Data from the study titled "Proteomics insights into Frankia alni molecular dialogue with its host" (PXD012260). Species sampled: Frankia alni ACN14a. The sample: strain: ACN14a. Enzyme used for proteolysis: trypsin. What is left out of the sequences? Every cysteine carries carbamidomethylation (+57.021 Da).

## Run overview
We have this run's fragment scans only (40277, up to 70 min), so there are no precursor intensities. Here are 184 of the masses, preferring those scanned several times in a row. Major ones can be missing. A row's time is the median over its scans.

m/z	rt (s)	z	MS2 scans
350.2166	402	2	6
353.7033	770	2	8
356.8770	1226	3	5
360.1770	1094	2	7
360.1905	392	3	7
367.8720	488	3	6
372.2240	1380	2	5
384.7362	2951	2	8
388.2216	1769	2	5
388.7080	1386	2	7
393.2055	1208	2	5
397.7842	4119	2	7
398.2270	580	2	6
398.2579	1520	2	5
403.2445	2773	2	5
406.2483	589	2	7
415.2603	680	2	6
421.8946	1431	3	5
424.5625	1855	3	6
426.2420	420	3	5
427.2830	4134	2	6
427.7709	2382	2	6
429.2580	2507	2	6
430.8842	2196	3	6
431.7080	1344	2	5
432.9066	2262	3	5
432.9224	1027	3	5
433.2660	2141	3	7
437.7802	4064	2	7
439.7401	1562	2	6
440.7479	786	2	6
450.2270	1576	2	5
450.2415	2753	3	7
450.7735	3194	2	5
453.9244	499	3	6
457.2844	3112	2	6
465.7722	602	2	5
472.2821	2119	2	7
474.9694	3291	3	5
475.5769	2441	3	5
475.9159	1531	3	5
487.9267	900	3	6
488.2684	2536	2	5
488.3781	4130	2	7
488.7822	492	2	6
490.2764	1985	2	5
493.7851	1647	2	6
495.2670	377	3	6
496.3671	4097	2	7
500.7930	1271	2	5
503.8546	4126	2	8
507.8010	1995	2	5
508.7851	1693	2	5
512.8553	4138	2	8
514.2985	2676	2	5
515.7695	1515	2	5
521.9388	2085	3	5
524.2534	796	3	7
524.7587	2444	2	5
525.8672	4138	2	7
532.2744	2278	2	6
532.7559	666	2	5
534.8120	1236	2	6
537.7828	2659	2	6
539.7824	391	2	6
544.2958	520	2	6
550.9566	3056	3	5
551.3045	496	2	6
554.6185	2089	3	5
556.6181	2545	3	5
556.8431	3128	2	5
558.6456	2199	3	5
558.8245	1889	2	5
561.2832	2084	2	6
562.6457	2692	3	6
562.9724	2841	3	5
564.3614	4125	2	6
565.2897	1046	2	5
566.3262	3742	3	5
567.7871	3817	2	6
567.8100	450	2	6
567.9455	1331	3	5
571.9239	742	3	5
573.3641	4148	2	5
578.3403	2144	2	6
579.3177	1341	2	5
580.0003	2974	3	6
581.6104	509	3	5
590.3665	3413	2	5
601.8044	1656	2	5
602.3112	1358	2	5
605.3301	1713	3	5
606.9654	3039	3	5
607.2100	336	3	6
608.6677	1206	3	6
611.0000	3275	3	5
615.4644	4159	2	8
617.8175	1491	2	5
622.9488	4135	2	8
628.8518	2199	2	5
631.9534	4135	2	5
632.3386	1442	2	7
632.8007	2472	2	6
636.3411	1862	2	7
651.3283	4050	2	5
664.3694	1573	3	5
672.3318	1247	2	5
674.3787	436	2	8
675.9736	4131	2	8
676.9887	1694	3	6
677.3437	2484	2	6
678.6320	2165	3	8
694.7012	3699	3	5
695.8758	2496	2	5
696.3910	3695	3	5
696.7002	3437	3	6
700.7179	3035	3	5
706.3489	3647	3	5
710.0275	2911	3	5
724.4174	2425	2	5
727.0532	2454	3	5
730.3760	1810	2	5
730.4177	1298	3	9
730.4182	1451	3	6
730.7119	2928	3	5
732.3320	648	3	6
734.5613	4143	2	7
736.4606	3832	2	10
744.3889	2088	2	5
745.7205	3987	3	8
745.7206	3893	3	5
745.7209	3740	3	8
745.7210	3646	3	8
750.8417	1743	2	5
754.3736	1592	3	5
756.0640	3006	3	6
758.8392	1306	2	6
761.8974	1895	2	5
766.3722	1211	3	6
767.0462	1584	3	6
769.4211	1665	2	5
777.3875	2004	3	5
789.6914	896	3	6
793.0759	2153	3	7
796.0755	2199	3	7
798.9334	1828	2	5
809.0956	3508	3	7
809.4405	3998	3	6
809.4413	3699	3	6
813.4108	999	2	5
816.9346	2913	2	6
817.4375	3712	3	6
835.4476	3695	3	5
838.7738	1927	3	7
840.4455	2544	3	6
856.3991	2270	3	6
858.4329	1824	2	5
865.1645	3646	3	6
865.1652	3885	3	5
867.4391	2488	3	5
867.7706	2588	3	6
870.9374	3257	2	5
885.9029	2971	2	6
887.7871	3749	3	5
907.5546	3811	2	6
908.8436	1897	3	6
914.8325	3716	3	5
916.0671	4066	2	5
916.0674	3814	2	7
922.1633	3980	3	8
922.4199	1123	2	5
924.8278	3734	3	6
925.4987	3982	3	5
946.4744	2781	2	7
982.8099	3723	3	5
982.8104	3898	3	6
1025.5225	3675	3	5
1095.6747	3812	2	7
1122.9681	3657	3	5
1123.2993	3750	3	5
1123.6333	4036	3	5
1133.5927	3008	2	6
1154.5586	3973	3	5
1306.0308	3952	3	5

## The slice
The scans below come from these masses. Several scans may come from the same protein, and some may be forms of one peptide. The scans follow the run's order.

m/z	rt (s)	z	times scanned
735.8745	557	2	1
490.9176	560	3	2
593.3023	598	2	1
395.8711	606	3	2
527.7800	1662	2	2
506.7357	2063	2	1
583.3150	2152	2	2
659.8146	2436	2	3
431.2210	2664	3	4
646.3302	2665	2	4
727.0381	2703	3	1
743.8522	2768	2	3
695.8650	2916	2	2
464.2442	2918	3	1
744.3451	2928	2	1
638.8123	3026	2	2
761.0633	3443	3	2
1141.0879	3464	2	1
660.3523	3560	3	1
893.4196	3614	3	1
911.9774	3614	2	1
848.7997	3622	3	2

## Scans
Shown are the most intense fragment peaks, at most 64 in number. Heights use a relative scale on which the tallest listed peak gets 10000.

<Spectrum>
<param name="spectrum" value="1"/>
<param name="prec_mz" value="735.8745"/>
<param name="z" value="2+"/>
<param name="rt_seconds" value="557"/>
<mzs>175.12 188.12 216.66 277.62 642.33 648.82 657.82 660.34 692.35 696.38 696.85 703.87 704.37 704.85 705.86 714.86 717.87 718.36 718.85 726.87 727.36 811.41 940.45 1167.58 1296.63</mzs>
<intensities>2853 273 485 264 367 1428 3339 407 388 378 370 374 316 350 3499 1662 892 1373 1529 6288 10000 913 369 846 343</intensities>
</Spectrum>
Match: PNNLTRDEARER
Match confidence: good, 90%
From: Aminopeptidase N (FRAAL1858, Q0RPM3)
Assignments: 175.12 is y1; 642.33 is y5-H2O; 648.82 is b11²⁺; 660.34 is y5; 696.38 is b6; 726.87 is parent-H2O²⁺; 727.36 is parent-NH3²⁺; 811.41 is b7; 940.45 is b8; 1167.58 is b10; 1296.63 is b11

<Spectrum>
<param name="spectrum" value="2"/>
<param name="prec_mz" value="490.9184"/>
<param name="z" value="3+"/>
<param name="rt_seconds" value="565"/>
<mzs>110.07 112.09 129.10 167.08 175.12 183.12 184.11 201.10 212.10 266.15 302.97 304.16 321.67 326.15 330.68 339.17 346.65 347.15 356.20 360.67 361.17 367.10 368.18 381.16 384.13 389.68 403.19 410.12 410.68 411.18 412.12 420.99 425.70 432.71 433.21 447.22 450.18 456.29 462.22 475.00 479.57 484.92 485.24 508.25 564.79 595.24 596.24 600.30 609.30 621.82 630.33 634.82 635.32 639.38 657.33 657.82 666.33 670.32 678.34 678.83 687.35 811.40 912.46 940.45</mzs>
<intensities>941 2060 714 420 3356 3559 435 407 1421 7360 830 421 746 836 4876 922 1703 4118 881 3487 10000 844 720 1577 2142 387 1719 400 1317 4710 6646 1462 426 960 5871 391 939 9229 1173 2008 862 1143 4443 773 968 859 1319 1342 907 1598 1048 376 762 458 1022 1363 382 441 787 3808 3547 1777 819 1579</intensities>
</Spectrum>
Same neutral mass as scan 1, in a different charge state and at about the same time. Recurring here: scan 1's b7, b8 and y1.
Match: PNNLTRDEARER
Match confidence: firm, 99%
From: Aminopeptidase N (FRAAL1858, Q0RPM3)
Assignments: 112.09 is imm(R-NH3); 175.12 is y1; 184.11 is a2; 212.10 is b2; 266.15 is y4²⁺; 304.16 is y2; 321.67 is y5-H2O²⁺; 326.15 is b3; 330.68 is y5²⁺; 484.92 is parent-H2O³⁺; 485.24 is parent-NH3³⁺; 508.25 is y8-NH3²⁺; 564.79 is y9-NH3²⁺; 621.82 is y10-NH3²⁺; 630.33 is y10²⁺; 678.34 is y11-H2O²⁺; 678.83 is y11-NH3²⁺; 687.35 is y11²⁺; 811.40 is b7; 912.46 is a8; 940.45 is b8

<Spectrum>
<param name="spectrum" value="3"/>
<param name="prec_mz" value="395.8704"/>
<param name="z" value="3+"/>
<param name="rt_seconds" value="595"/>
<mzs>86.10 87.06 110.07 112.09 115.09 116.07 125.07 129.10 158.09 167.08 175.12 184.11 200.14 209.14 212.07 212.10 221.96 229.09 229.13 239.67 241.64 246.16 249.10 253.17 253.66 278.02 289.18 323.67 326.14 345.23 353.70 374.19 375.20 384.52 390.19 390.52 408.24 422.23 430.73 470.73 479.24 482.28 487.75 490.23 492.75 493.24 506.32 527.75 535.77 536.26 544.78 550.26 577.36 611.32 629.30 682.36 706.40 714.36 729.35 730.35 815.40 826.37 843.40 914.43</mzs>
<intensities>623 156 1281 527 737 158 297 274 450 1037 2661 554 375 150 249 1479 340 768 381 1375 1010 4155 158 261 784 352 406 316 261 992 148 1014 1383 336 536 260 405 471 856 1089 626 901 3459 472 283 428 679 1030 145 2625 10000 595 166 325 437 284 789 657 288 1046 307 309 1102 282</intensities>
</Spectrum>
Relative to scan 2, the neutral mass is about 285.14 Da lighter. Shared peaks include scan 2's b2, b3 and y1. Moved by the same mass, divided by the ion's charge: that scan's y10²⁺ to 487.75 (y8²⁺ here), y11²⁺ to 544.78 (y9²⁺ here).
Match: PNNLTRDEAR
Match confidence: firm, 99%
From: Aminopeptidase N (FRAAL1858, Q0RPM3)
Assignments: 86.10 is imm(L/I); 87.06 is imm(N); 112.09 is imm(R-NH3); 158.09 is y1-NH3; 175.12 is y1; 184.11 is a2; 212.10 is b2; 229.09 is internal NN; 229.13 is y2-NH3; 246.16 is y2; 323.67 is y5²⁺; 326.14 is b3; 374.19 is y6²⁺; 375.20 is y3; 390.19 is parent-NH3³⁺; 430.73 is y7²⁺; 470.73 is b8²⁺; 479.24 is y8-NH3²⁺; 487.75 is y8²⁺; 490.23 is y4; 535.77 is y9-H2O²⁺; 536.26 is y9-NH3²⁺; 544.78 is y9²⁺; 629.30 is y5-NH3; 730.35 is y6-NH3
Likely also present: LRVHAEHVAR, 3+, precursor 396.56. Ions: 345.23 is y3; 482.28 is y4; 506.32 is b4; 577.36 is b5; 682.36 is y6; 706.40 is b6

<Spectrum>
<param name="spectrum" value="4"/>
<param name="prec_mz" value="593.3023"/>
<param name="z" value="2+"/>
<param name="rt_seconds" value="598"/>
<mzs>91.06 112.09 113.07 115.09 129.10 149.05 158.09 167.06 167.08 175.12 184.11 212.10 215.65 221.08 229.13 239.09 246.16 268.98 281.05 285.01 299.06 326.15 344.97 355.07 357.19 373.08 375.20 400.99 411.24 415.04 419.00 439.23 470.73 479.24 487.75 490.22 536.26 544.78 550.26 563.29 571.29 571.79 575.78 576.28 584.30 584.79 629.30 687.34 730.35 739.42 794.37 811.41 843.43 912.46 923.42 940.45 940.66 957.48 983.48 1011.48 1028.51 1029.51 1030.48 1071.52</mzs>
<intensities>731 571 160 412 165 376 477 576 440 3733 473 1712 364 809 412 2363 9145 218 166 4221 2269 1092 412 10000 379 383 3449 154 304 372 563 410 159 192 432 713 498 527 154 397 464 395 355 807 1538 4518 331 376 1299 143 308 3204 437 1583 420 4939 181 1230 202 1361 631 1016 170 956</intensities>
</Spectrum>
Same neutral mass as scan 3, in a different charge state and at about the same time. Recurring here: that scan's b3, b8²⁺, y1, y2, y3, y4, y8²⁺ and y9²⁺.
Match: PNNLTRDEAR
Match confidence: firm, 99%
From: Aminopeptidase N (FRAAL1858, Q0RPM3)
Assignments: 112.09 is imm(R-NH3); 158.09 is y1-NH3; 175.12 is y1; 184.11 is a2; 212.10 is b2; 229.13 is y2-NH3; 246.16 is y2; 326.15 is b3; 357.19 is y3-H2O; 375.20 is y3; 439.23 is b4; 470.73 is b8²⁺; 479.24 is y8-NH3²⁺; 487.75 is y8²⁺; 490.22 is y4; 536.26 is y9-NH3²⁺; 544.78 is y9²⁺; 584.30 is parent-H2O²⁺; 584.79 is parent-NH3²⁺; 629.30 is y5-NH3; 730.35 is y6-NH3; 811.41 is b7; 843.43 is y7-NH3; 912.46 is a8; 923.42 is b8-NH3; 940.45 is b8; 957.48 is y8-NH3; 983.48 is a9; 1011.48 is b9; 1071.52 is y9-NH3

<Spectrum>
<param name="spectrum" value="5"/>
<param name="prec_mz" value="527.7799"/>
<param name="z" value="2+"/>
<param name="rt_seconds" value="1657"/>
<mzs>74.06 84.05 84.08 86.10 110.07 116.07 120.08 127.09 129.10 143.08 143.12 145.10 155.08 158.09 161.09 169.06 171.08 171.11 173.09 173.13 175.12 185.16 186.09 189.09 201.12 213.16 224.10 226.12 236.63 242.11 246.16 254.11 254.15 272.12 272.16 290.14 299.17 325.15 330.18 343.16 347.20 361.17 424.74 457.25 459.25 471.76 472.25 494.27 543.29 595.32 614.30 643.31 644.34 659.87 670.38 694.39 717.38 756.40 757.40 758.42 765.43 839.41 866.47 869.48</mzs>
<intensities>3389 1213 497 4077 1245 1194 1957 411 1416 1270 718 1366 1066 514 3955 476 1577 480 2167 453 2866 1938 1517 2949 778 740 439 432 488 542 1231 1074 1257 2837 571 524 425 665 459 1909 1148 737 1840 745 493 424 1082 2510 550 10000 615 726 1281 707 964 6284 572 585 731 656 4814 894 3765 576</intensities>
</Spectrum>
Match: TSTAVTFTAR
Match confidence: firm, 99%
From: Aminopeptidase N (FRAAL1858, Q0RPM3)
Assignments: 74.06 is a1; 120.08 is imm(F); 143.12 is internal AV-CO; 145.10 is internal TA-CO; 155.08 is internal TA-H2O; 158.09 is y1-NH3; 161.09 is a2; 171.08 is b2-H2O; 171.11 is internal AV; 173.09 is internal TA; 173.13 is internal VT-CO; 175.12 is y1; 189.09 is b2; 201.12 is internal VT; 246.16 is y2; 254.15 is internal TAV-H2O; 272.12 is b3-H2O; 272.16 is internal TAV; 290.14 is b3; 330.18 is y3-NH3; 343.16 is b4-H2O; 347.20 is y3; 361.17 is b4; 424.74 is y8-H2O²⁺; 494.27 is y4; 595.32 is y5; 694.39 is y6; 765.43 is y7; 866.47 is y8

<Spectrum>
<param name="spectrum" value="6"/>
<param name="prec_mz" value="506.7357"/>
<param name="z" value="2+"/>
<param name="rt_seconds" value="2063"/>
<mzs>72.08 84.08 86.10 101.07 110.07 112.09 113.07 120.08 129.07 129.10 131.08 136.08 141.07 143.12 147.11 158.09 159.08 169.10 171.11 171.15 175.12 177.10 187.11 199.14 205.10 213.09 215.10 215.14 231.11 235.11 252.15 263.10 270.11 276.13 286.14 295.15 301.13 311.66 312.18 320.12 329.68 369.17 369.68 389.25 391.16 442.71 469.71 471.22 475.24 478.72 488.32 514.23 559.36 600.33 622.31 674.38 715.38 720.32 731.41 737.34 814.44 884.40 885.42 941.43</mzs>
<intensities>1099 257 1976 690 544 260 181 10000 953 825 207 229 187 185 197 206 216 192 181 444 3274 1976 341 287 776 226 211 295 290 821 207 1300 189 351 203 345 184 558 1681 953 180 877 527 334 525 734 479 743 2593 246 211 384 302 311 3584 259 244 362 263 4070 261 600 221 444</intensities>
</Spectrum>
Match: AGFDFYHR
Match confidence: firm, 99%
From: Aminopeptidase N (FRAAL1858, Q0RPM3)
Assignments: 101.07 is a2; 110.07 is imm(H); 112.09 is imm(R-NH3); 120.08 is imm(F); 129.07 is b2; 136.08 is imm(Y); 158.09 is y1-NH3; 175.12 is y1; 177.10 is internal GF-CO; 205.10 is internal GF; 235.11 is internal FD-CO; 263.10 is internal FD; 276.13 is b3; 295.15 is y2-NH3; 301.13 is internal YH; 311.66 is y4²⁺; 312.18 is y2; 320.12 is internal GFD; 369.17 is y5²⁺; 391.16 is b4; 442.71 is y6²⁺; 471.22 is y7²⁺; 475.24 is y3; 622.31 is y4; 720.32 is y5-NH3; 737.34 is y5; 884.40 is y6; 941.43 is y7

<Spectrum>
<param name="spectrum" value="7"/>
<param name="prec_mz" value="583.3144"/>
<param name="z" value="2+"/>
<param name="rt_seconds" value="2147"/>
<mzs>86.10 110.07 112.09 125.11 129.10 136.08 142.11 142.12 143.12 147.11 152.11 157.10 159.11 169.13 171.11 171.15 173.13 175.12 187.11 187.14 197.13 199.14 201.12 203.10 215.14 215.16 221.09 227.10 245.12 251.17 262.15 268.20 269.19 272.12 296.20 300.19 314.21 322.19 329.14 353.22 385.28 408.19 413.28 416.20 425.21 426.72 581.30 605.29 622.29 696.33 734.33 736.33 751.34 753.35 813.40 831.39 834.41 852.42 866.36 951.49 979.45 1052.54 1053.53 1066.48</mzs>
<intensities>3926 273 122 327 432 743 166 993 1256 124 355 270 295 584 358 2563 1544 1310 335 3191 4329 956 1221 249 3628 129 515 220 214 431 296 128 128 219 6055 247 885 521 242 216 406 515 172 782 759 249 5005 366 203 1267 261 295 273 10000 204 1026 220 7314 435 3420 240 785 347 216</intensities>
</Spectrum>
Match: LTVVGDGVYSR
Match confidence: firm, 99%
From: Aminopeptidase N (FRAAL1858, Q0RPM3)
Assignments: 86.10 is imm(L/I); 112.09 is imm(R-NH3); 129.10 is internal VG-CO; 136.08 is imm(Y); 157.10 is internal VG; 171.15 is internal VV-CO; 173.13 is internal TV-CO; 175.12 is y1; 187.14 is a2; 197.13 is b2-H2O; 199.14 is internal VV; 201.12 is internal TV; 215.14 is b2; 245.12 is y2-NH3; 262.15 is y2; 272.12 is internal VGD; 296.20 is b3-H2O; 300.19 is internal TVV; 314.21 is b3; 329.14 is internal VGDG; 385.28 is a4; 408.19 is y3-NH3; 413.28 is b4; 425.21 is y3; 426.72 is y8²⁺; 581.30 is y5; 696.33 is y6; 736.33 is y7-NH3; 753.35 is y7; 834.41 is y8-H2O; 852.42 is y8; 951.49 is y9; 1052.54 is y10

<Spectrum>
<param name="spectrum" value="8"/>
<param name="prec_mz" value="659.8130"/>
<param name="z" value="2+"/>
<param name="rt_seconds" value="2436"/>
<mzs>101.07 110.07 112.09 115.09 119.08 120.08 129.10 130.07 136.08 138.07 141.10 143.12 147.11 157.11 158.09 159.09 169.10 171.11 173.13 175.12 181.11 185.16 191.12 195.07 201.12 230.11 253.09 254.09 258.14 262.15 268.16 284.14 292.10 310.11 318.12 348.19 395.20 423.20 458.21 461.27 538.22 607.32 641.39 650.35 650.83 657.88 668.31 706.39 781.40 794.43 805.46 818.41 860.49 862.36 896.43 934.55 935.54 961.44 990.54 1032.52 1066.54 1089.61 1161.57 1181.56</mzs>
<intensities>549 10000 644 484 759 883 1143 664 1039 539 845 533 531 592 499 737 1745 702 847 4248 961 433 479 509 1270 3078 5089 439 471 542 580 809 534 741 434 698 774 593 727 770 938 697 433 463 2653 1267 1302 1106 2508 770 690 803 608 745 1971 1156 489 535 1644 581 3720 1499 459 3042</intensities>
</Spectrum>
Match: HDGIDLGLYCR
Match confidence: firm, 99%
From: Aminopeptidase N (FRAAL1858, Q0RPM3)
Assignments: 110.07 is imm(H); 112.09 is imm(R-NH3); 136.08 is imm(Y); 143.12 is internal GI-CO; 157.11 is y1-H2O; 158.09 is y1-NH3; 171.11 is internal GI; 175.12 is y1; 253.09 is b2; 292.10 is b3-H2O; 310.11 is b3; 318.12 is y2-NH3; 395.20 is a4; 423.20 is b4; 538.22 is b5; 668.31 is y5; 781.40 is y6; 896.43 is y7; 1066.54 is y9; 1181.56 is y10

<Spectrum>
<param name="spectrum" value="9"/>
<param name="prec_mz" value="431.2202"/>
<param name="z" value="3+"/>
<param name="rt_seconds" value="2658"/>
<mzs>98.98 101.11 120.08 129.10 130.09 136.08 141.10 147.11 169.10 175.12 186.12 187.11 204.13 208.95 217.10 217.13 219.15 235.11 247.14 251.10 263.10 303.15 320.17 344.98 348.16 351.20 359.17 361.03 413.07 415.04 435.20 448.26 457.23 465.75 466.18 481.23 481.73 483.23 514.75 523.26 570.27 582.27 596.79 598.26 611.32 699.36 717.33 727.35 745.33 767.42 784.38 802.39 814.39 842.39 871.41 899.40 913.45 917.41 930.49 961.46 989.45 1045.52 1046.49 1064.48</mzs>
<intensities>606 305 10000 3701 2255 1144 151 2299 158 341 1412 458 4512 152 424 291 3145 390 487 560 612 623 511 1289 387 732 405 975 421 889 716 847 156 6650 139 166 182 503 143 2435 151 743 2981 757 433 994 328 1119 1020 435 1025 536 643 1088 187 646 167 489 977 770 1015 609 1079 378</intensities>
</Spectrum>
Match: VFDYRYPFGK
Match confidence: firm, 99%
From: Aminopeptidase N (FRAAL1858, Q0RPM3)
Assignments: 101.11 is imm(K); 120.08 is imm(F); 129.10 is y1-H2O; 130.09 is y1-NH3; 136.08 is imm(Y); 147.11 is y1; 186.12 is y2-H2O; 187.11 is y2-NH3; 204.13 is y2; 219.15 is a2; 235.11 is internal FD-CO; 247.14 is b2; 263.10 is internal FD; 351.20 is y3; 435.20 is internal DYR; 448.26 is y4; 457.23 is y7-NH3²⁺; 465.75 is y7²⁺; 483.23 is internal YRY; 514.75 is y8-NH3²⁺; 523.26 is y8²⁺; 582.27 is internal FDYR; 596.79 is y9²⁺; 598.26 is internal DYRY; 611.32 is y5; 767.42 is y6; 913.45 is y7-NH3; 930.49 is y7; 1045.52 is y8

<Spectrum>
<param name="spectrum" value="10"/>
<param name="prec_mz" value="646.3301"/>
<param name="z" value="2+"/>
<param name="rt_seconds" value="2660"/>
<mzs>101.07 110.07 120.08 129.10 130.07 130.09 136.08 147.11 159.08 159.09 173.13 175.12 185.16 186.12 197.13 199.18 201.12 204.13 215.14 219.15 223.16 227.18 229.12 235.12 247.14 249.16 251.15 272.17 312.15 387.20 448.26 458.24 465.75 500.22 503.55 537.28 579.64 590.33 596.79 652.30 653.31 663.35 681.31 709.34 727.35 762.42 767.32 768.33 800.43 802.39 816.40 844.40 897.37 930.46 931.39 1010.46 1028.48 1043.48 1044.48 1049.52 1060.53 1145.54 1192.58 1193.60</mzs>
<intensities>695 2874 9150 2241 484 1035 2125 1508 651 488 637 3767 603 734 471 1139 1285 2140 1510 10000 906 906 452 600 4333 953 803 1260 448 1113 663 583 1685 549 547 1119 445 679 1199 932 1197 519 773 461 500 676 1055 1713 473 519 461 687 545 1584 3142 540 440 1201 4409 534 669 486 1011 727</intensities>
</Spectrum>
The same neutral mass as scan 9, in a different charge state and at about the same time. The peaks in common include scan 9's b2, y1, y2, y4, y7²⁺ and y9²⁺.
Match: VFDYRYPFGK
Match confidence: firm, 99%
From: Aminopeptidase N (FRAAL1858, Q0RPM3)
Assignments: 120.08 is imm(F); 129.10 is y1-H2O; 130.09 is y1-NH3; 136.08 is imm(Y); 147.11 is y1; 186.12 is y2-H2O; 204.13 is y2; 219.15 is a2; 247.14 is b2; 448.26 is y4; 465.75 is y7²⁺; 596.79 is y9²⁺; 816.40 is a6; 844.40 is b6; 1028.48 is y8-NH3; 1145.54 is b9; 1192.58 is y9

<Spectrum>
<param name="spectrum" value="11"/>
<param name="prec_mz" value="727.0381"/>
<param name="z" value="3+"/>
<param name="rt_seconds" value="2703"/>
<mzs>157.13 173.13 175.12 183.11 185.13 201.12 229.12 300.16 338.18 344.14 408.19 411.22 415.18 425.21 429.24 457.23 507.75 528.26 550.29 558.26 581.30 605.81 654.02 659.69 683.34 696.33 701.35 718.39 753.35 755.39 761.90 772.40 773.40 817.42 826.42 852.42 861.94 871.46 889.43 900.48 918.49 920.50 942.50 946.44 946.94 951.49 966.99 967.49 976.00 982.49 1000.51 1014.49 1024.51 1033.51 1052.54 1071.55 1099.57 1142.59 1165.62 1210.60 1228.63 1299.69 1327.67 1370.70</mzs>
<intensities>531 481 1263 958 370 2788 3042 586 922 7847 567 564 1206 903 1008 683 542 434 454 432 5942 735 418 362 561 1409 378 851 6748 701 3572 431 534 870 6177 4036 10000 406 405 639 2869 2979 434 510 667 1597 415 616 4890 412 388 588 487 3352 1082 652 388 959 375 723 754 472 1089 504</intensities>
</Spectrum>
Relative to scan 7, this peptide measures about 1013.48 Da heavier. The peaks in common include scan 7's y1, y3, y5, y6, y7, y8, y9 and y10. Moved by the same mass: scan 7's b2 to 1228.63 (b11 here), b3 to 1327.67 (b12 here).
Match: LDDLAESNRLTVVGDGVYSR
Match confidence: firm, 99%
From: Aminopeptidase N (FRAAL1858, Q0RPM3)
Assignments: 157.13 is internal LA-CO; 175.12 is y1; 185.13 is internal LA; 201.12 is a2; 229.12 is b2; 300.16 is internal DLA; 344.14 is b3; 408.19 is y3-NH3; 415.18 is internal DDLA; 425.21 is y3; 429.24 is a4; 457.23 is b4; 507.75 is b9²⁺; 528.26 is b5; 581.30 is y5; 605.81 is b11-H2O²⁺; 696.33 is y6; 718.39 is y13²⁺; 753.35 is y7; 761.90 is y14²⁺; 817.42 is y15-H2O²⁺; 826.42 is y15²⁺; 852.42 is y8; 861.94 is y16²⁺; 918.49 is y17²⁺; 951.49 is y9; 966.99 is y18-H2O²⁺; 967.49 is y18-NH3²⁺; 976.00 is y18²⁺; 1014.49 is b9; 1024.51 is y19-H2O²⁺; 1033.51 is y19²⁺; 1052.54 is y10; 1165.62 is y11; 1210.60 is b11-H2O; 1228.63 is b11; 1299.69 is a12; 1327.67 is b12

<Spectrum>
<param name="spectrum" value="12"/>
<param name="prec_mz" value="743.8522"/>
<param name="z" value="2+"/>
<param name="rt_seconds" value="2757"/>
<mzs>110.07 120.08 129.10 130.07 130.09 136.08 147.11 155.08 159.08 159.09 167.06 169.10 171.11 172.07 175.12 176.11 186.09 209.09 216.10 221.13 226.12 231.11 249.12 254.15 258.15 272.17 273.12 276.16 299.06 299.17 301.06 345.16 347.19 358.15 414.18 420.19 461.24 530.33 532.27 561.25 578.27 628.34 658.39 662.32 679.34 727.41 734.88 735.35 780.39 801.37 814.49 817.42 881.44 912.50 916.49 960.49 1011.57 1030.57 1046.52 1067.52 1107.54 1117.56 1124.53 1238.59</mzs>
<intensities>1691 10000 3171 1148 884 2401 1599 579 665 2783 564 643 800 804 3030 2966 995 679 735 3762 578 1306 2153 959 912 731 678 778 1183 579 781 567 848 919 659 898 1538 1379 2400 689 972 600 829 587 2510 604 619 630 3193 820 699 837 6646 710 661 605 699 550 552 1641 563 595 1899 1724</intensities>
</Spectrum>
Match: FTNGWTTFANAEK
Match confidence: firm, 99%
From: Aminopeptidase N (FRAAL1858, Q0RPM3)
Assignments: 120.08 is imm(F); 129.10 is y1-H2O; 130.09 is y1-NH3; 147.11 is y1; 159.09 is imm(W); 172.07 is internal NG; 186.09 is internal AN; 216.10 is internal TN; 221.13 is a2; 231.11 is b2-H2O; 249.12 is b2; 258.15 is y2-H2O; 273.12 is internal TNG; 276.16 is y2; 345.16 is b3-H2O; 347.19 is y3; 358.15 is internal NGW; 420.19 is b4; 461.24 is y4; 532.27 is y5; 662.32 is y6-NH3; 679.34 is y6; 735.35 is parent-NH3²⁺; 780.39 is y7; 881.44 is y8; 1067.52 is y9; 1124.53 is y10; 1238.59 is y11

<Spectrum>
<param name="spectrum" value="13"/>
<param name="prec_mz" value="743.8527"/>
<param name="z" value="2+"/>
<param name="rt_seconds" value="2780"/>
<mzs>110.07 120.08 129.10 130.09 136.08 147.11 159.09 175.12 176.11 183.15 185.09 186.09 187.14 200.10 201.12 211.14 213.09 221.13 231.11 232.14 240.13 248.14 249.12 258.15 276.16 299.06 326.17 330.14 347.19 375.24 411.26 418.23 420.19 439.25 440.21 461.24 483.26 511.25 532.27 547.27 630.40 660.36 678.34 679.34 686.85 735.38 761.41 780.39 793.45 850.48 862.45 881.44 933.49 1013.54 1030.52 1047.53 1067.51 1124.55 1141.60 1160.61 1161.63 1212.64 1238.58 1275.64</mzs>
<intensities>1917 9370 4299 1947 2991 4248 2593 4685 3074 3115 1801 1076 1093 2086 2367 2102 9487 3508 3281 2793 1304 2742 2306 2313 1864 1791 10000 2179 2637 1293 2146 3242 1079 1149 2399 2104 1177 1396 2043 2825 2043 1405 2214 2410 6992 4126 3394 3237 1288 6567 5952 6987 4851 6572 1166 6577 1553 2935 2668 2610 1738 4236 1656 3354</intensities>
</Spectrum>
Same precursor as scan 12 and at about the same time. The peaks in common include scan 12's y4, y5, y6, y7, y8, y9, y10 and y11.
Match: FTNGWTTFANAEK
Match confidence: firm, 99%
From: Aminopeptidase N (FRAAL1858, Q0RPM3)
Assignments: 120.08 is imm(F); 129.10 is y1-H2O; 130.09 is y1-NH3; 147.11 is y1; 159.09 is imm(W); 221.13 is a2; 231.11 is b2-H2O; 249.12 is b2; 258.15 is y2-H2O; 276.16 is y2; 420.19 is b4; 461.24 is y4; 532.27 is y5; 679.34 is y6; 780.39 is y7; 881.44 is y8; 1067.51 is y9; 1124.55 is y10; 1238.58 is y11
Likely also present: LPDLNATTIEAAEK, 2+, precursor 743.39. Ions: 211.14 is b2; 326.17 is b3; 418.23 is y4; 439.25 is b4; 547.27 is y5; 761.41 is y7; 862.45 is y8; 933.49 is y9; 1047.53 is y10; 1275.64 is y12

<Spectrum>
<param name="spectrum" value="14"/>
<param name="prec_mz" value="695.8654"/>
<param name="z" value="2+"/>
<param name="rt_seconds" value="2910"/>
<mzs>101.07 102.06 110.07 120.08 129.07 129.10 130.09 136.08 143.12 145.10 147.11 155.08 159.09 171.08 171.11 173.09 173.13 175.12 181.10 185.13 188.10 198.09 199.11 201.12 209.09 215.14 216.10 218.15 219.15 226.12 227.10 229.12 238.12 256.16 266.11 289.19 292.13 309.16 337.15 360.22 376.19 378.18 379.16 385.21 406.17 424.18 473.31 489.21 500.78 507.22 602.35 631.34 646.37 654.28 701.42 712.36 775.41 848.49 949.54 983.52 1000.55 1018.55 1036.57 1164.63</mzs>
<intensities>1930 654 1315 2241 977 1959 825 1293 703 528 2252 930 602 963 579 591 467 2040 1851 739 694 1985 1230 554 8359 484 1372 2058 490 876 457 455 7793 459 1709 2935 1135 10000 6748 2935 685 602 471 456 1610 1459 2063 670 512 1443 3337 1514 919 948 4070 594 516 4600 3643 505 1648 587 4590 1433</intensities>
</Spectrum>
Match: EPGASTFVELAAAK
Match confidence: firm, 99%
From: Aminopeptidase N (FRAAL1858, Q0RPM3)
Assignments: 101.07 is internal GA-CO; 102.06 is a1; 120.08 is imm(F); 129.07 is internal GA; 129.10 is y1-H2O; 130.09 is y1-NH3; 147.11 is y1; 155.08 is internal PG; 185.13 is internal LA; 198.09 is internal GAS-H2O; 199.11 is a2; 201.12 is y2-NH3; 209.09 is b2-H2O; 216.10 is internal GAS; 218.15 is y2; 226.12 is internal PGA; 227.10 is b2; 229.12 is internal VE; 256.16 is internal LAA; 266.11 is b3-H2O; 289.19 is y3; 337.15 is b4-H2O; 360.22 is y4; 376.19 is internal FVE; 385.21 is internal ELAA; 424.18 is b5-H2O; 473.31 is y5; 602.35 is y6; 631.34 is y13²⁺; 701.42 is y7; 848.49 is y8; 949.54 is y9; 1036.57 is y10; 1164.63 is y12

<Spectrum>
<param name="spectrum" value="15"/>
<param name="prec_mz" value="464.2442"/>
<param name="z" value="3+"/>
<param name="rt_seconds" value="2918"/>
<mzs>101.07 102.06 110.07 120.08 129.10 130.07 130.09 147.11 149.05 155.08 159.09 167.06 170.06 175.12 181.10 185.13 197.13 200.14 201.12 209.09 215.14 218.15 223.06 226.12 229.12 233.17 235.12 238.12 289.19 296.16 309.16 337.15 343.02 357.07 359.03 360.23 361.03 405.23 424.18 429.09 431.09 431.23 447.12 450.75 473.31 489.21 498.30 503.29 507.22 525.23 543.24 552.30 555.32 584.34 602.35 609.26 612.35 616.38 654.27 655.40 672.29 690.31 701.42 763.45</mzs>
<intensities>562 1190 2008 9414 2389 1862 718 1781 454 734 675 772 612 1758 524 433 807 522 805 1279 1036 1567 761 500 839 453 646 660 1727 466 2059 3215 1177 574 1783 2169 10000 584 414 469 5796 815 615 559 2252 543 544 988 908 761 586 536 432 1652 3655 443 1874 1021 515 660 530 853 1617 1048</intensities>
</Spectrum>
The same neutral mass as scan 14, in a different charge state and at about the same time. Recurring here: scan 14's y1, y2, y3, y4, y5, y6 and y7.
Match: EPGASTFVELAAAK
Match confidence: firm, 99%
From: Aminopeptidase N (FRAAL1858, Q0RPM3)
Assignments: 102.06 is a1; 120.08 is imm(F); 129.10 is y1-H2O; 130.09 is y1-NH3; 147.11 is y1; 155.08 is internal PG; 185.13 is internal LA; 200.14 is y2-H2O; 201.12 is y2-NH3; 209.09 is b2-H2O; 218.15 is y2; 226.12 is internal PGA; 229.12 is internal VE; 289.19 is y3; 337.15 is b4-H2O; 360.23 is y4; 424.18 is b5-H2O; 473.31 is y5; 525.23 is b6-H2O; 543.24 is b6; 584.34 is y6-H2O; 602.35 is y6; 690.31 is b7; 701.42 is y7

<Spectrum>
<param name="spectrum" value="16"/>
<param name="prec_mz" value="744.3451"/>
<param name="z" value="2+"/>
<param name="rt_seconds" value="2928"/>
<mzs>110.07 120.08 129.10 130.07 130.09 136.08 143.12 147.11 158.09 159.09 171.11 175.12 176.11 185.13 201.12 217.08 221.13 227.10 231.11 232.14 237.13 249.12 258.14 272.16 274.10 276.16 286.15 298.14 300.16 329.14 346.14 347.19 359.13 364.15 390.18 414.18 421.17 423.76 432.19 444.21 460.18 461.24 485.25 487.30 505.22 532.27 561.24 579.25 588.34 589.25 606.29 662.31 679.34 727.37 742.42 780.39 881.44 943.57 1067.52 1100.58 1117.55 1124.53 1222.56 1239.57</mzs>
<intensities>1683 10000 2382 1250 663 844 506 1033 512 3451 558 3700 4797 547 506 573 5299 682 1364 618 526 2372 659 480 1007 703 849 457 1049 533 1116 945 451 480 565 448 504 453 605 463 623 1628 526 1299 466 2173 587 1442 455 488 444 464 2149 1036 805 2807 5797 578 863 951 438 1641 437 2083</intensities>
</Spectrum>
Against scan 13, this peptide measures about 0.98 Da heavier. Shared peaks include scan 13's y2, y4, y5, y6, y7, y8, y9 and y10. Moved by the same mass: scan 13's b4 to 421.17, y11 to 1239.57.
Match: FTN[+0.9840]GWTTFANAEK
Match confidence: firm, 99%
From: Aminopeptidase N (FRAAL1858, Q0RPM3)
Assignments: 120.08 is imm(F); 129.10 is y1-H2O; 130.09 is y1-NH3; 147.11 is y1; 159.09 is imm(W); 217.08 is internal TN[+0.9840]; 221.13 is a2; 231.11 is b2-H2O; 249.12 is b2; 258.14 is y2-H2O; 274.10 is internal TN[+0.9840]G; 276.16 is y2; 346.14 is b3-H2O; 347.19 is y3; 359.13 is internal N[+0.9840]GW; 364.15 is b3; 421.17 is b4; 444.21 is y4-NH3; 460.18 is internal TN[+0.9840]GW; 461.24 is y4; 532.27 is y5; 662.31 is y6-NH3; 679.34 is y6; 780.39 is y7; 881.44 is y8; 1067.52 is y9; 1124.53 is y10; 1239.57 is y11

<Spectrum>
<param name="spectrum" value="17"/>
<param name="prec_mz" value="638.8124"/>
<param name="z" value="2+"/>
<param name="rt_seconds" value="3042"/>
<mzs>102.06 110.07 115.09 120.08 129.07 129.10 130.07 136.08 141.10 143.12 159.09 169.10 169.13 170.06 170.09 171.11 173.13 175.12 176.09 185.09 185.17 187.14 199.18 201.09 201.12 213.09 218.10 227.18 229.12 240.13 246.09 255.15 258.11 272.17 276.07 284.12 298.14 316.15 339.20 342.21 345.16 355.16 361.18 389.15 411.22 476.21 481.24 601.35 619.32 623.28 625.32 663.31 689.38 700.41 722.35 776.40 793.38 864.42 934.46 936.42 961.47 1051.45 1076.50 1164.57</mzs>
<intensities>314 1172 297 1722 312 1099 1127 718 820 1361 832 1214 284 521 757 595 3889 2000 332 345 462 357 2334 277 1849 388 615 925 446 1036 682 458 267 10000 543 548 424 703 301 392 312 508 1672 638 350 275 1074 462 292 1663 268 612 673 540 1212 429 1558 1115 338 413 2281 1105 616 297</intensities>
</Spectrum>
Match: SLDPAAVFDGER
Match confidence: firm, 99%
From: Aminopeptidase N (FRAAL1858, Q0RPM3)
Assignments: 102.06 is imm(E); 120.08 is imm(F); 173.13 is a2; 175.12 is y1; 201.12 is b2; 240.13 is internal PAA; 284.12 is internal DPA; 298.14 is b3-H2O; 316.15 is b3; 339.20 is internal PAAV; 355.16 is internal DPAA; 361.18 is y3; 476.21 is y4; 481.24 is y9²⁺; 623.28 is y5; 722.35 is y6; 793.38 is y7; 864.42 is y8; 961.47 is y9; 1076.50 is y10

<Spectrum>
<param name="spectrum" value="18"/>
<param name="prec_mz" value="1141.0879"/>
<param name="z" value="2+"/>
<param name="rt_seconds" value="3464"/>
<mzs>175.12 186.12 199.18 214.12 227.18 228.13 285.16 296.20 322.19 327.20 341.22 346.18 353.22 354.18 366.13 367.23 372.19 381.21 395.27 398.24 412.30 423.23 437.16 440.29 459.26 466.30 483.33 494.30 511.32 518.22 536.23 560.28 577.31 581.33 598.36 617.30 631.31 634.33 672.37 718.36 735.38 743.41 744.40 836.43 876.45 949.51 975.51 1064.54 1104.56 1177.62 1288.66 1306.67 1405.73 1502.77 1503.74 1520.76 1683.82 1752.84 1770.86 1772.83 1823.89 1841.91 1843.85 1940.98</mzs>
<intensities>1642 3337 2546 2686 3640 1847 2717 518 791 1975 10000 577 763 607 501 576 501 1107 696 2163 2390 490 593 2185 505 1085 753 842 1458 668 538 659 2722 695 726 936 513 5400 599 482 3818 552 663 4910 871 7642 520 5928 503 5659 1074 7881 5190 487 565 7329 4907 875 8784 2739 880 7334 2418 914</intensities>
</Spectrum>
Match: LLNVASYDVELDLTTGPGTFR
Match confidence: firm, 99%
From: Aminopeptidase N (FRAAL1858, Q0RPM3)
Assignments: 175.12 is y1; 186.12 is internal NV-CO; 199.18 is a2; 214.12 is internal NV; 227.18 is b2; 228.13 is internal LN; 285.16 is internal NVA; 322.19 is y2; 327.20 is internal LNV; 341.22 is b3; 366.13 is internal SYD; 372.19 is internal NVAS; 398.24 is internal LNVA; 423.23 is y3; 437.16 is internal ASYD; 440.29 is b4; 483.33 is a5; 494.30 is b5-NH3; 511.32 is b5; 560.28 is y5-NH3; 577.31 is y5; 581.33 is b6-NH3; 598.36 is b6; 617.30 is y6-NH3; 634.33 is y6; 718.36 is y7-NH3; 735.38 is y7; 743.41 is b7-H2O; 744.40 is b7-NH3; 836.43 is y8; 876.45 is b8; 949.51 is y9; 975.51 is b9; 1064.54 is y10; 1104.56 is b10; 1177.62 is y11; 1288.66 is y12-H2O; 1306.67 is y12; 1405.73 is y13; 1503.74 is y14-NH3; 1520.76 is y14; 1683.82 is y15; 1752.84 is y16-H2O; 1770.86 is y16; 1823.89 is y17-H2O; 1841.91 is y17

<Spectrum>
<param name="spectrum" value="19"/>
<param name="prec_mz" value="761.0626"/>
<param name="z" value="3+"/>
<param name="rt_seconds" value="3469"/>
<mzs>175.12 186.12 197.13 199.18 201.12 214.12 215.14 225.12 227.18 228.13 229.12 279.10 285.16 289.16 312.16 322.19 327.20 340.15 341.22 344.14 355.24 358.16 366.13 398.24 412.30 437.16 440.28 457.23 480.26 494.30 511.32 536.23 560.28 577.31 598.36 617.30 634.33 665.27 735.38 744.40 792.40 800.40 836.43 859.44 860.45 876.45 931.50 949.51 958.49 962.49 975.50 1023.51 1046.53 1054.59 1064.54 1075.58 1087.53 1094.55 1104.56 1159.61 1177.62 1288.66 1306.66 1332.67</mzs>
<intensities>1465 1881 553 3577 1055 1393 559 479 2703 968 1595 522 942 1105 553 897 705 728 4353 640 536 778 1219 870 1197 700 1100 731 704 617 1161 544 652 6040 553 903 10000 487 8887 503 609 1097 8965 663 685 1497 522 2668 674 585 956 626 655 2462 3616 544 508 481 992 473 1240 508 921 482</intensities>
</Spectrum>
The same neutral mass as scan 18, in a different charge state and at about the same time. Recurring here: that scan's y5, y6, y7, y8, y9, y10, y11 and y12.
Match: LLNVASYDVELDLTTGPGTFR
Match confidence: firm, 99%
From: Aminopeptidase N (FRAAL1858, Q0RPM3)
Assignments: 175.12 is y1; 186.12 is internal NV-CO; 197.13 is internal LT-H2O; 199.18 is a2; 201.12 is internal VE-CO; 214.12 is internal NV; 215.14 is internal LT; 227.18 is b2; 228.13 is internal LN; 229.12 is internal VE; 279.10 is internal YD; 285.16 is internal NVA; 289.16 is y5²⁺; 322.19 is y2; 327.20 is internal LNV; 340.15 is internal ELD-H2O; 341.22 is b3; 344.14 is internal DVE; 358.16 is internal ELD; 366.13 is internal SYD; 398.24 is internal LNVA; 440.28 is b4; 457.23 is internal DVEL; 480.26 is y4; 494.30 is b5-NH3; 511.32 is b5; 560.28 is y5-NH3; 577.31 is y5; 598.36 is b6; 617.30 is y6-NH3; 634.33 is y6; 735.38 is y7; 744.40 is b7-NH3; 836.43 is y8; 876.45 is b8; 931.50 is y9-H2O; 949.51 is y9; 958.49 is b9-NH3; 1046.53 is y10-H2O; 1064.54 is y10; 1087.53 is b10-NH3; 1104.56 is b10; 1159.61 is y11-H2O; 1177.62 is y11; 1288.66 is y12-H2O; 1306.66 is y12; 1332.67 is b12

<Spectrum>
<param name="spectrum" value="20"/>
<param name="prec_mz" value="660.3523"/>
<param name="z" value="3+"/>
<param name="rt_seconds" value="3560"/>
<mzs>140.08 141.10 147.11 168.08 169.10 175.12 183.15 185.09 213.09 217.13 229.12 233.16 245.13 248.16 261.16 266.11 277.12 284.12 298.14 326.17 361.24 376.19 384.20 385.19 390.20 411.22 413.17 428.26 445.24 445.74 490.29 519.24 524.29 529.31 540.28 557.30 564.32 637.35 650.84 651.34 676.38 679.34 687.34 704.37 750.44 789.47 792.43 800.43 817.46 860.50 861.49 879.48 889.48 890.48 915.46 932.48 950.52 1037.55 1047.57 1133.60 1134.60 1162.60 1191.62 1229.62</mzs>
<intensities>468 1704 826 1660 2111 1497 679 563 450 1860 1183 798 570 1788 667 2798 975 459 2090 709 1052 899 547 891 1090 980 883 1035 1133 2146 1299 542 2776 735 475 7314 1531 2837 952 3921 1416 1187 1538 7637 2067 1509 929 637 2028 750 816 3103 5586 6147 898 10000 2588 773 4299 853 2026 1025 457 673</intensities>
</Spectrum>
Match: RSLAEFLDPAEIFEITK
Match confidence: firm, 99%
From: Aminopeptidase N (FRAAL1858, Q0RPM3)
Assignments: 141.10 is internal PA-CO; 147.11 is y1; 169.10 is internal PA; 185.09 is internal DP-CO; 213.09 is internal DP; 229.12 is internal LD; 233.16 is internal FL-CO; 248.16 is y2; 261.16 is internal FL; 277.12 is internal EF; 284.12 is internal DPA; 298.14 is internal PAE; 326.17 is internal LDP; 361.24 is y3; 376.19 is internal FLD; 390.20 is internal EFL; 411.22 is internal PAEI; 413.17 is internal DPAE; 428.26 is b4; 490.29 is y4; 524.29 is y9²⁺; 529.31 is a5; 540.28 is b5-NH3; 557.30 is b5; 637.35 is y5; 676.38 is a6; 687.34 is internal PAEIFE; 704.37 is b6; 750.44 is y6; 789.47 is a7; 800.43 is b7-NH3; 817.46 is b7; 879.48 is y7; 915.46 is b8-NH3; 932.48 is b8; 950.52 is y8; 1047.57 is y9; 1162.60 is y10; 1229.62 is b11
Likely also present: QGPFPLDLFER, 2+, precursor 659.84. Ions: 175.12 is y1; 564.32 is y4; 679.34 is y5; 792.43 is y6; 889.48 is y7; 1133.60 is y9

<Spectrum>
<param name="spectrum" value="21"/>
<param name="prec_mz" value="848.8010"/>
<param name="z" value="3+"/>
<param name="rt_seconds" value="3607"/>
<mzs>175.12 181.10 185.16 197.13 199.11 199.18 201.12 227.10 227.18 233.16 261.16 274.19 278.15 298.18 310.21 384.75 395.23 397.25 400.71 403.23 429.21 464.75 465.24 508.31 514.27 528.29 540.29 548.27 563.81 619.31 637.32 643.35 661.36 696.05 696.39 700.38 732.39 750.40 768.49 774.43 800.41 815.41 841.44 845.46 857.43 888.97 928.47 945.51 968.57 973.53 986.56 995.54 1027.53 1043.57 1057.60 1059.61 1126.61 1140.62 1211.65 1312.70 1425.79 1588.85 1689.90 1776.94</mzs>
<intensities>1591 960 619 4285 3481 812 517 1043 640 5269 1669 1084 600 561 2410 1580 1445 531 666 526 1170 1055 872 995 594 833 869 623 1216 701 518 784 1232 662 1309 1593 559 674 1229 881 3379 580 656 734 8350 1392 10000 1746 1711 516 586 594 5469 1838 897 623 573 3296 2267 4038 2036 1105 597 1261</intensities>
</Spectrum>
Match: FLPTPVISTYITALVAGPYHEVR
Match confidence: firm, 99%
From: Aminopeptidase N (FRAAL1858, Q0RPM3)
Assignments: 175.12 is y1; 181.10 is internal PT-H2O; 197.13 is internal PV; 199.11 is internal PT; 201.12 is internal IS; 233.16 is a2; 261.16 is b2; 274.19 is y2; 298.18 is internal TPV; 310.21 is internal PVI; 395.23 is internal PTPV; 397.25 is internal PVIS; 400.71 is y6²⁺; 403.23 is y3; 429.21 is y7²⁺; 465.24 is internal ISTY; 508.31 is internal PTPVI; 514.27 is y9²⁺; 540.29 is y4; 661.36 is internal PVISTY; 800.41 is y6; 845.46 is y15²⁺; 857.43 is y7; 888.97 is y16²⁺; 928.47 is y8; 945.51 is y17²⁺; 1027.53 is y9; 1043.57 is y19²⁺; 1140.62 is y10; 1211.65 is y11; 1312.70 is y12; 1425.79 is y13; 1588.85 is y14; 1689.90 is y15; 1776.94 is y16

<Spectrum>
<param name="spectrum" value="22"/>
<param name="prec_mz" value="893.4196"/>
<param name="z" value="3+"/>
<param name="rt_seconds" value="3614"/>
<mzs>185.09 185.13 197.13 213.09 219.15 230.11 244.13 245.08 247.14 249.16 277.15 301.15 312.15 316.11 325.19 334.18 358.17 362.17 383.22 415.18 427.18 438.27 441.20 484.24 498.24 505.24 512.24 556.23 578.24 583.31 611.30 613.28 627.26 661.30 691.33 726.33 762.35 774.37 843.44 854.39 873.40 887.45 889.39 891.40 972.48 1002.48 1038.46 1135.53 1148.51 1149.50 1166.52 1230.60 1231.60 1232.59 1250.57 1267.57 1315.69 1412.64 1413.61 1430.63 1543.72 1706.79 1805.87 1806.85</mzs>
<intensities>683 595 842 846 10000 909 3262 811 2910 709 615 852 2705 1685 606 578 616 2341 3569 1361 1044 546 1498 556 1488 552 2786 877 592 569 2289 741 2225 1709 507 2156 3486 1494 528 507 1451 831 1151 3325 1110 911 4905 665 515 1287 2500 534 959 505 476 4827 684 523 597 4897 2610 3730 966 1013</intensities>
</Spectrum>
Match: FVDPVDEAVYLYTQFETYDAHR
Match confidence: firm, 99%
From: Aminopeptidase N (FRAAL1858, Q0RPM3)
Assignments: 185.09 is internal DP-CO; 197.13 is internal PV; 213.09 is internal DP; 219.15 is a2; 230.11 is internal TQ; 245.08 is internal DE; 247.14 is b2; 249.16 is internal YL-CO; 277.15 is internal YL; 316.11 is internal DEA; 334.18 is a3; 362.17 is b3; 383.22 is y3; 415.18 is internal VDEA; 427.18 is internal DPVD; 441.20 is internal PVDE; 498.24 is y4; 512.24 is internal PVDEA; 611.30 is internal PVDEAV; 661.30 is y5; 762.35 is y6; 873.40 is b8; 891.40 is y7; 972.48 is b9; 1038.46 is y8; 1135.53 is b10; 1148.51 is y9-H2O; 1149.50 is y9-NH3; 1166.52 is y9; 1230.60 is b11-H2O; 1267.57 is y10; 1413.61 is y11-NH3; 1430.63 is y11; 1543.72 is y12; 1706.79 is y13

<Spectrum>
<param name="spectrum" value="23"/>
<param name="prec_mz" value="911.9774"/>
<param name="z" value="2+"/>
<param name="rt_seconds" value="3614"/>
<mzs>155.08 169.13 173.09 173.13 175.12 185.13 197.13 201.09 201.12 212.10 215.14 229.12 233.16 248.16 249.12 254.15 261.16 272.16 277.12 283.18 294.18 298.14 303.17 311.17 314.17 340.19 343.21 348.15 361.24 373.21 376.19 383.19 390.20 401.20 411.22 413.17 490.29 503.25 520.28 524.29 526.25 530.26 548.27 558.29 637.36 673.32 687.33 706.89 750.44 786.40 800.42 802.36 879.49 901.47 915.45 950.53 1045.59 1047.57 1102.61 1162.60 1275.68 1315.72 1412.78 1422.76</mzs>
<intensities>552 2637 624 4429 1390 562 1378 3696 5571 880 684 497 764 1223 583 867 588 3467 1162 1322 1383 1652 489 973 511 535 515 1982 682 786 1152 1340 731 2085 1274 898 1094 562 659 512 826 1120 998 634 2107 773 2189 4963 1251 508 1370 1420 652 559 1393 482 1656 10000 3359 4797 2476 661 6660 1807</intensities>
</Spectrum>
Relative to scan 20, this peptide measures about 156.09 Da lighter. The peaks in common include that scan's y4, y5, y6, y7, y8, y9, y9²⁺ and y10. Moved by the same mass: that scan's b4 to 272.16 (b3 here), b5 to 401.20 (b4 here), b6 to 548.27 (b5 here).
Match: SLAEFLDPAEIFEITK
Match confidence: firm, 99%
From: Aminopeptidase N (FRAAL1858, Q0RPM3)
Assignments: 173.09 is internal AE-CO; 173.13 is a2; 185.13 is internal LA; 201.09 is internal AE; 201.12 is b2; 229.12 is internal LD; 233.16 is internal FL-CO; 248.16 is y2; 249.12 is internal EF-CO; 254.15 is b3-H2O; 261.16 is internal FL; 272.16 is b3; 277.12 is internal EF; 298.14 is internal PAE; 314.17 is internal LAE; 348.15 is internal AEF; 361.24 is y3; 373.21 is a4; 376.19 is internal FLD; 383.19 is b4-H2O; 390.20 is internal EFL; 401.20 is b4; 411.22 is internal PAEI; 413.17 is internal DPAE; 490.29 is y4; 520.28 is a5; 524.29 is y9²⁺; 530.26 is b5-H2O; 548.27 is b5; 558.29 is internal PAEIF; 637.36 is y5; 687.33 is internal PAEIFE; 750.44 is y6; 879.49 is y7; 950.53 is y8; 1047.57 is y9; 1162.60 is y10; 1275.68 is y11; 1422.76 is y12
Likely also present: LTPVPGGVGPMTIAMLLR, 2+, precursor 912.02. Ions: 175.12 is y1; 215.14 is b2; 1045.59 is y9; 1102.61 is y10; 1315.72 is y13; 1412.78 is y14

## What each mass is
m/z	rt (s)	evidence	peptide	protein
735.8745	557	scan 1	PNNLTRDEARER	Aminopeptidase N (Q0RPM3)
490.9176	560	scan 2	PNNLTRDEARER	Aminopeptidase N (Q0RPM3)
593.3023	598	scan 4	PNNLTRDEAR	Aminopeptidase N (Q0RPM3)
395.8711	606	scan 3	PNNLTRDEAR	Aminopeptidase N (Q0RPM3)
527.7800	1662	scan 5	TSTAVTFTAR	Aminopeptidase N (Q0RPM3)
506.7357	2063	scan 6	AGFDFYHR	Aminopeptidase N (Q0RPM3)
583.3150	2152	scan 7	LTVVGDGVYSR	Aminopeptidase N (Q0RPM3)
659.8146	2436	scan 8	HDGIDLGLYCR	Aminopeptidase N (Q0RPM3)
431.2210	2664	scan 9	VFDYRYPFGK	Aminopeptidase N (Q0RPM3)
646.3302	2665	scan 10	VFDYRYPFGK	Aminopeptidase N (Q0RPM3)
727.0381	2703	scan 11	LDDLAESNRLTVVGDGVYSR	Aminopeptidase N (Q0RPM3)
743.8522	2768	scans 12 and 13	FTNGWTTFANAEK	Aminopeptidase N (Q0RPM3)
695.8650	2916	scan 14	EPGASTFVELAAAK	Aminopeptidase N (Q0RPM3)
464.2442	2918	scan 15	EPGASTFVELAAAK	Aminopeptidase N (Q0RPM3)
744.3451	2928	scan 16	FTN[+0.9840]GWTTFANAEK	Aminopeptidase N (Q0RPM3)
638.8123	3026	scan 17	SLDPAAVFDGER	Aminopeptidase N (Q0RPM3)
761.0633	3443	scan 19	LLNVASYDVELDLTTGPGTFR	Aminopeptidase N (Q0RPM3)
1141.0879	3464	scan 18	LLNVASYDVELDLTTGPGTFR	Aminopeptidase N (Q0RPM3)
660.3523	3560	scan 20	RSLAEFLDPAEIFEITK	Aminopeptidase N (Q0RPM3)
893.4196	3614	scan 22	FVDPVDEAVYLYTQFETYDAHR	Aminopeptidase N (Q0RPM3)
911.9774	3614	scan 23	SLAEFLDPAEIFEITK	Aminopeptidase N (Q0RPM3)
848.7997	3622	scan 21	FLPTPVISTYITALVAGPYHEVR	Aminopeptidase N (Q0RPM3)

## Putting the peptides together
- Scans 1, 2, 3, 4, 5, 6, 7, 8, 9, 10, 11, 12, 13, 14, 15, 16, 17, 18, 19, 20, 21, 22 and 23: 16 peptides of Aminopeptidase N (FRAAL1858, Q0RPM3). These scans cover residues 2-13, 16-60, 70-81, 84-103, 111-132, 179-201, 204-249 and 335-347 of its 849 residues.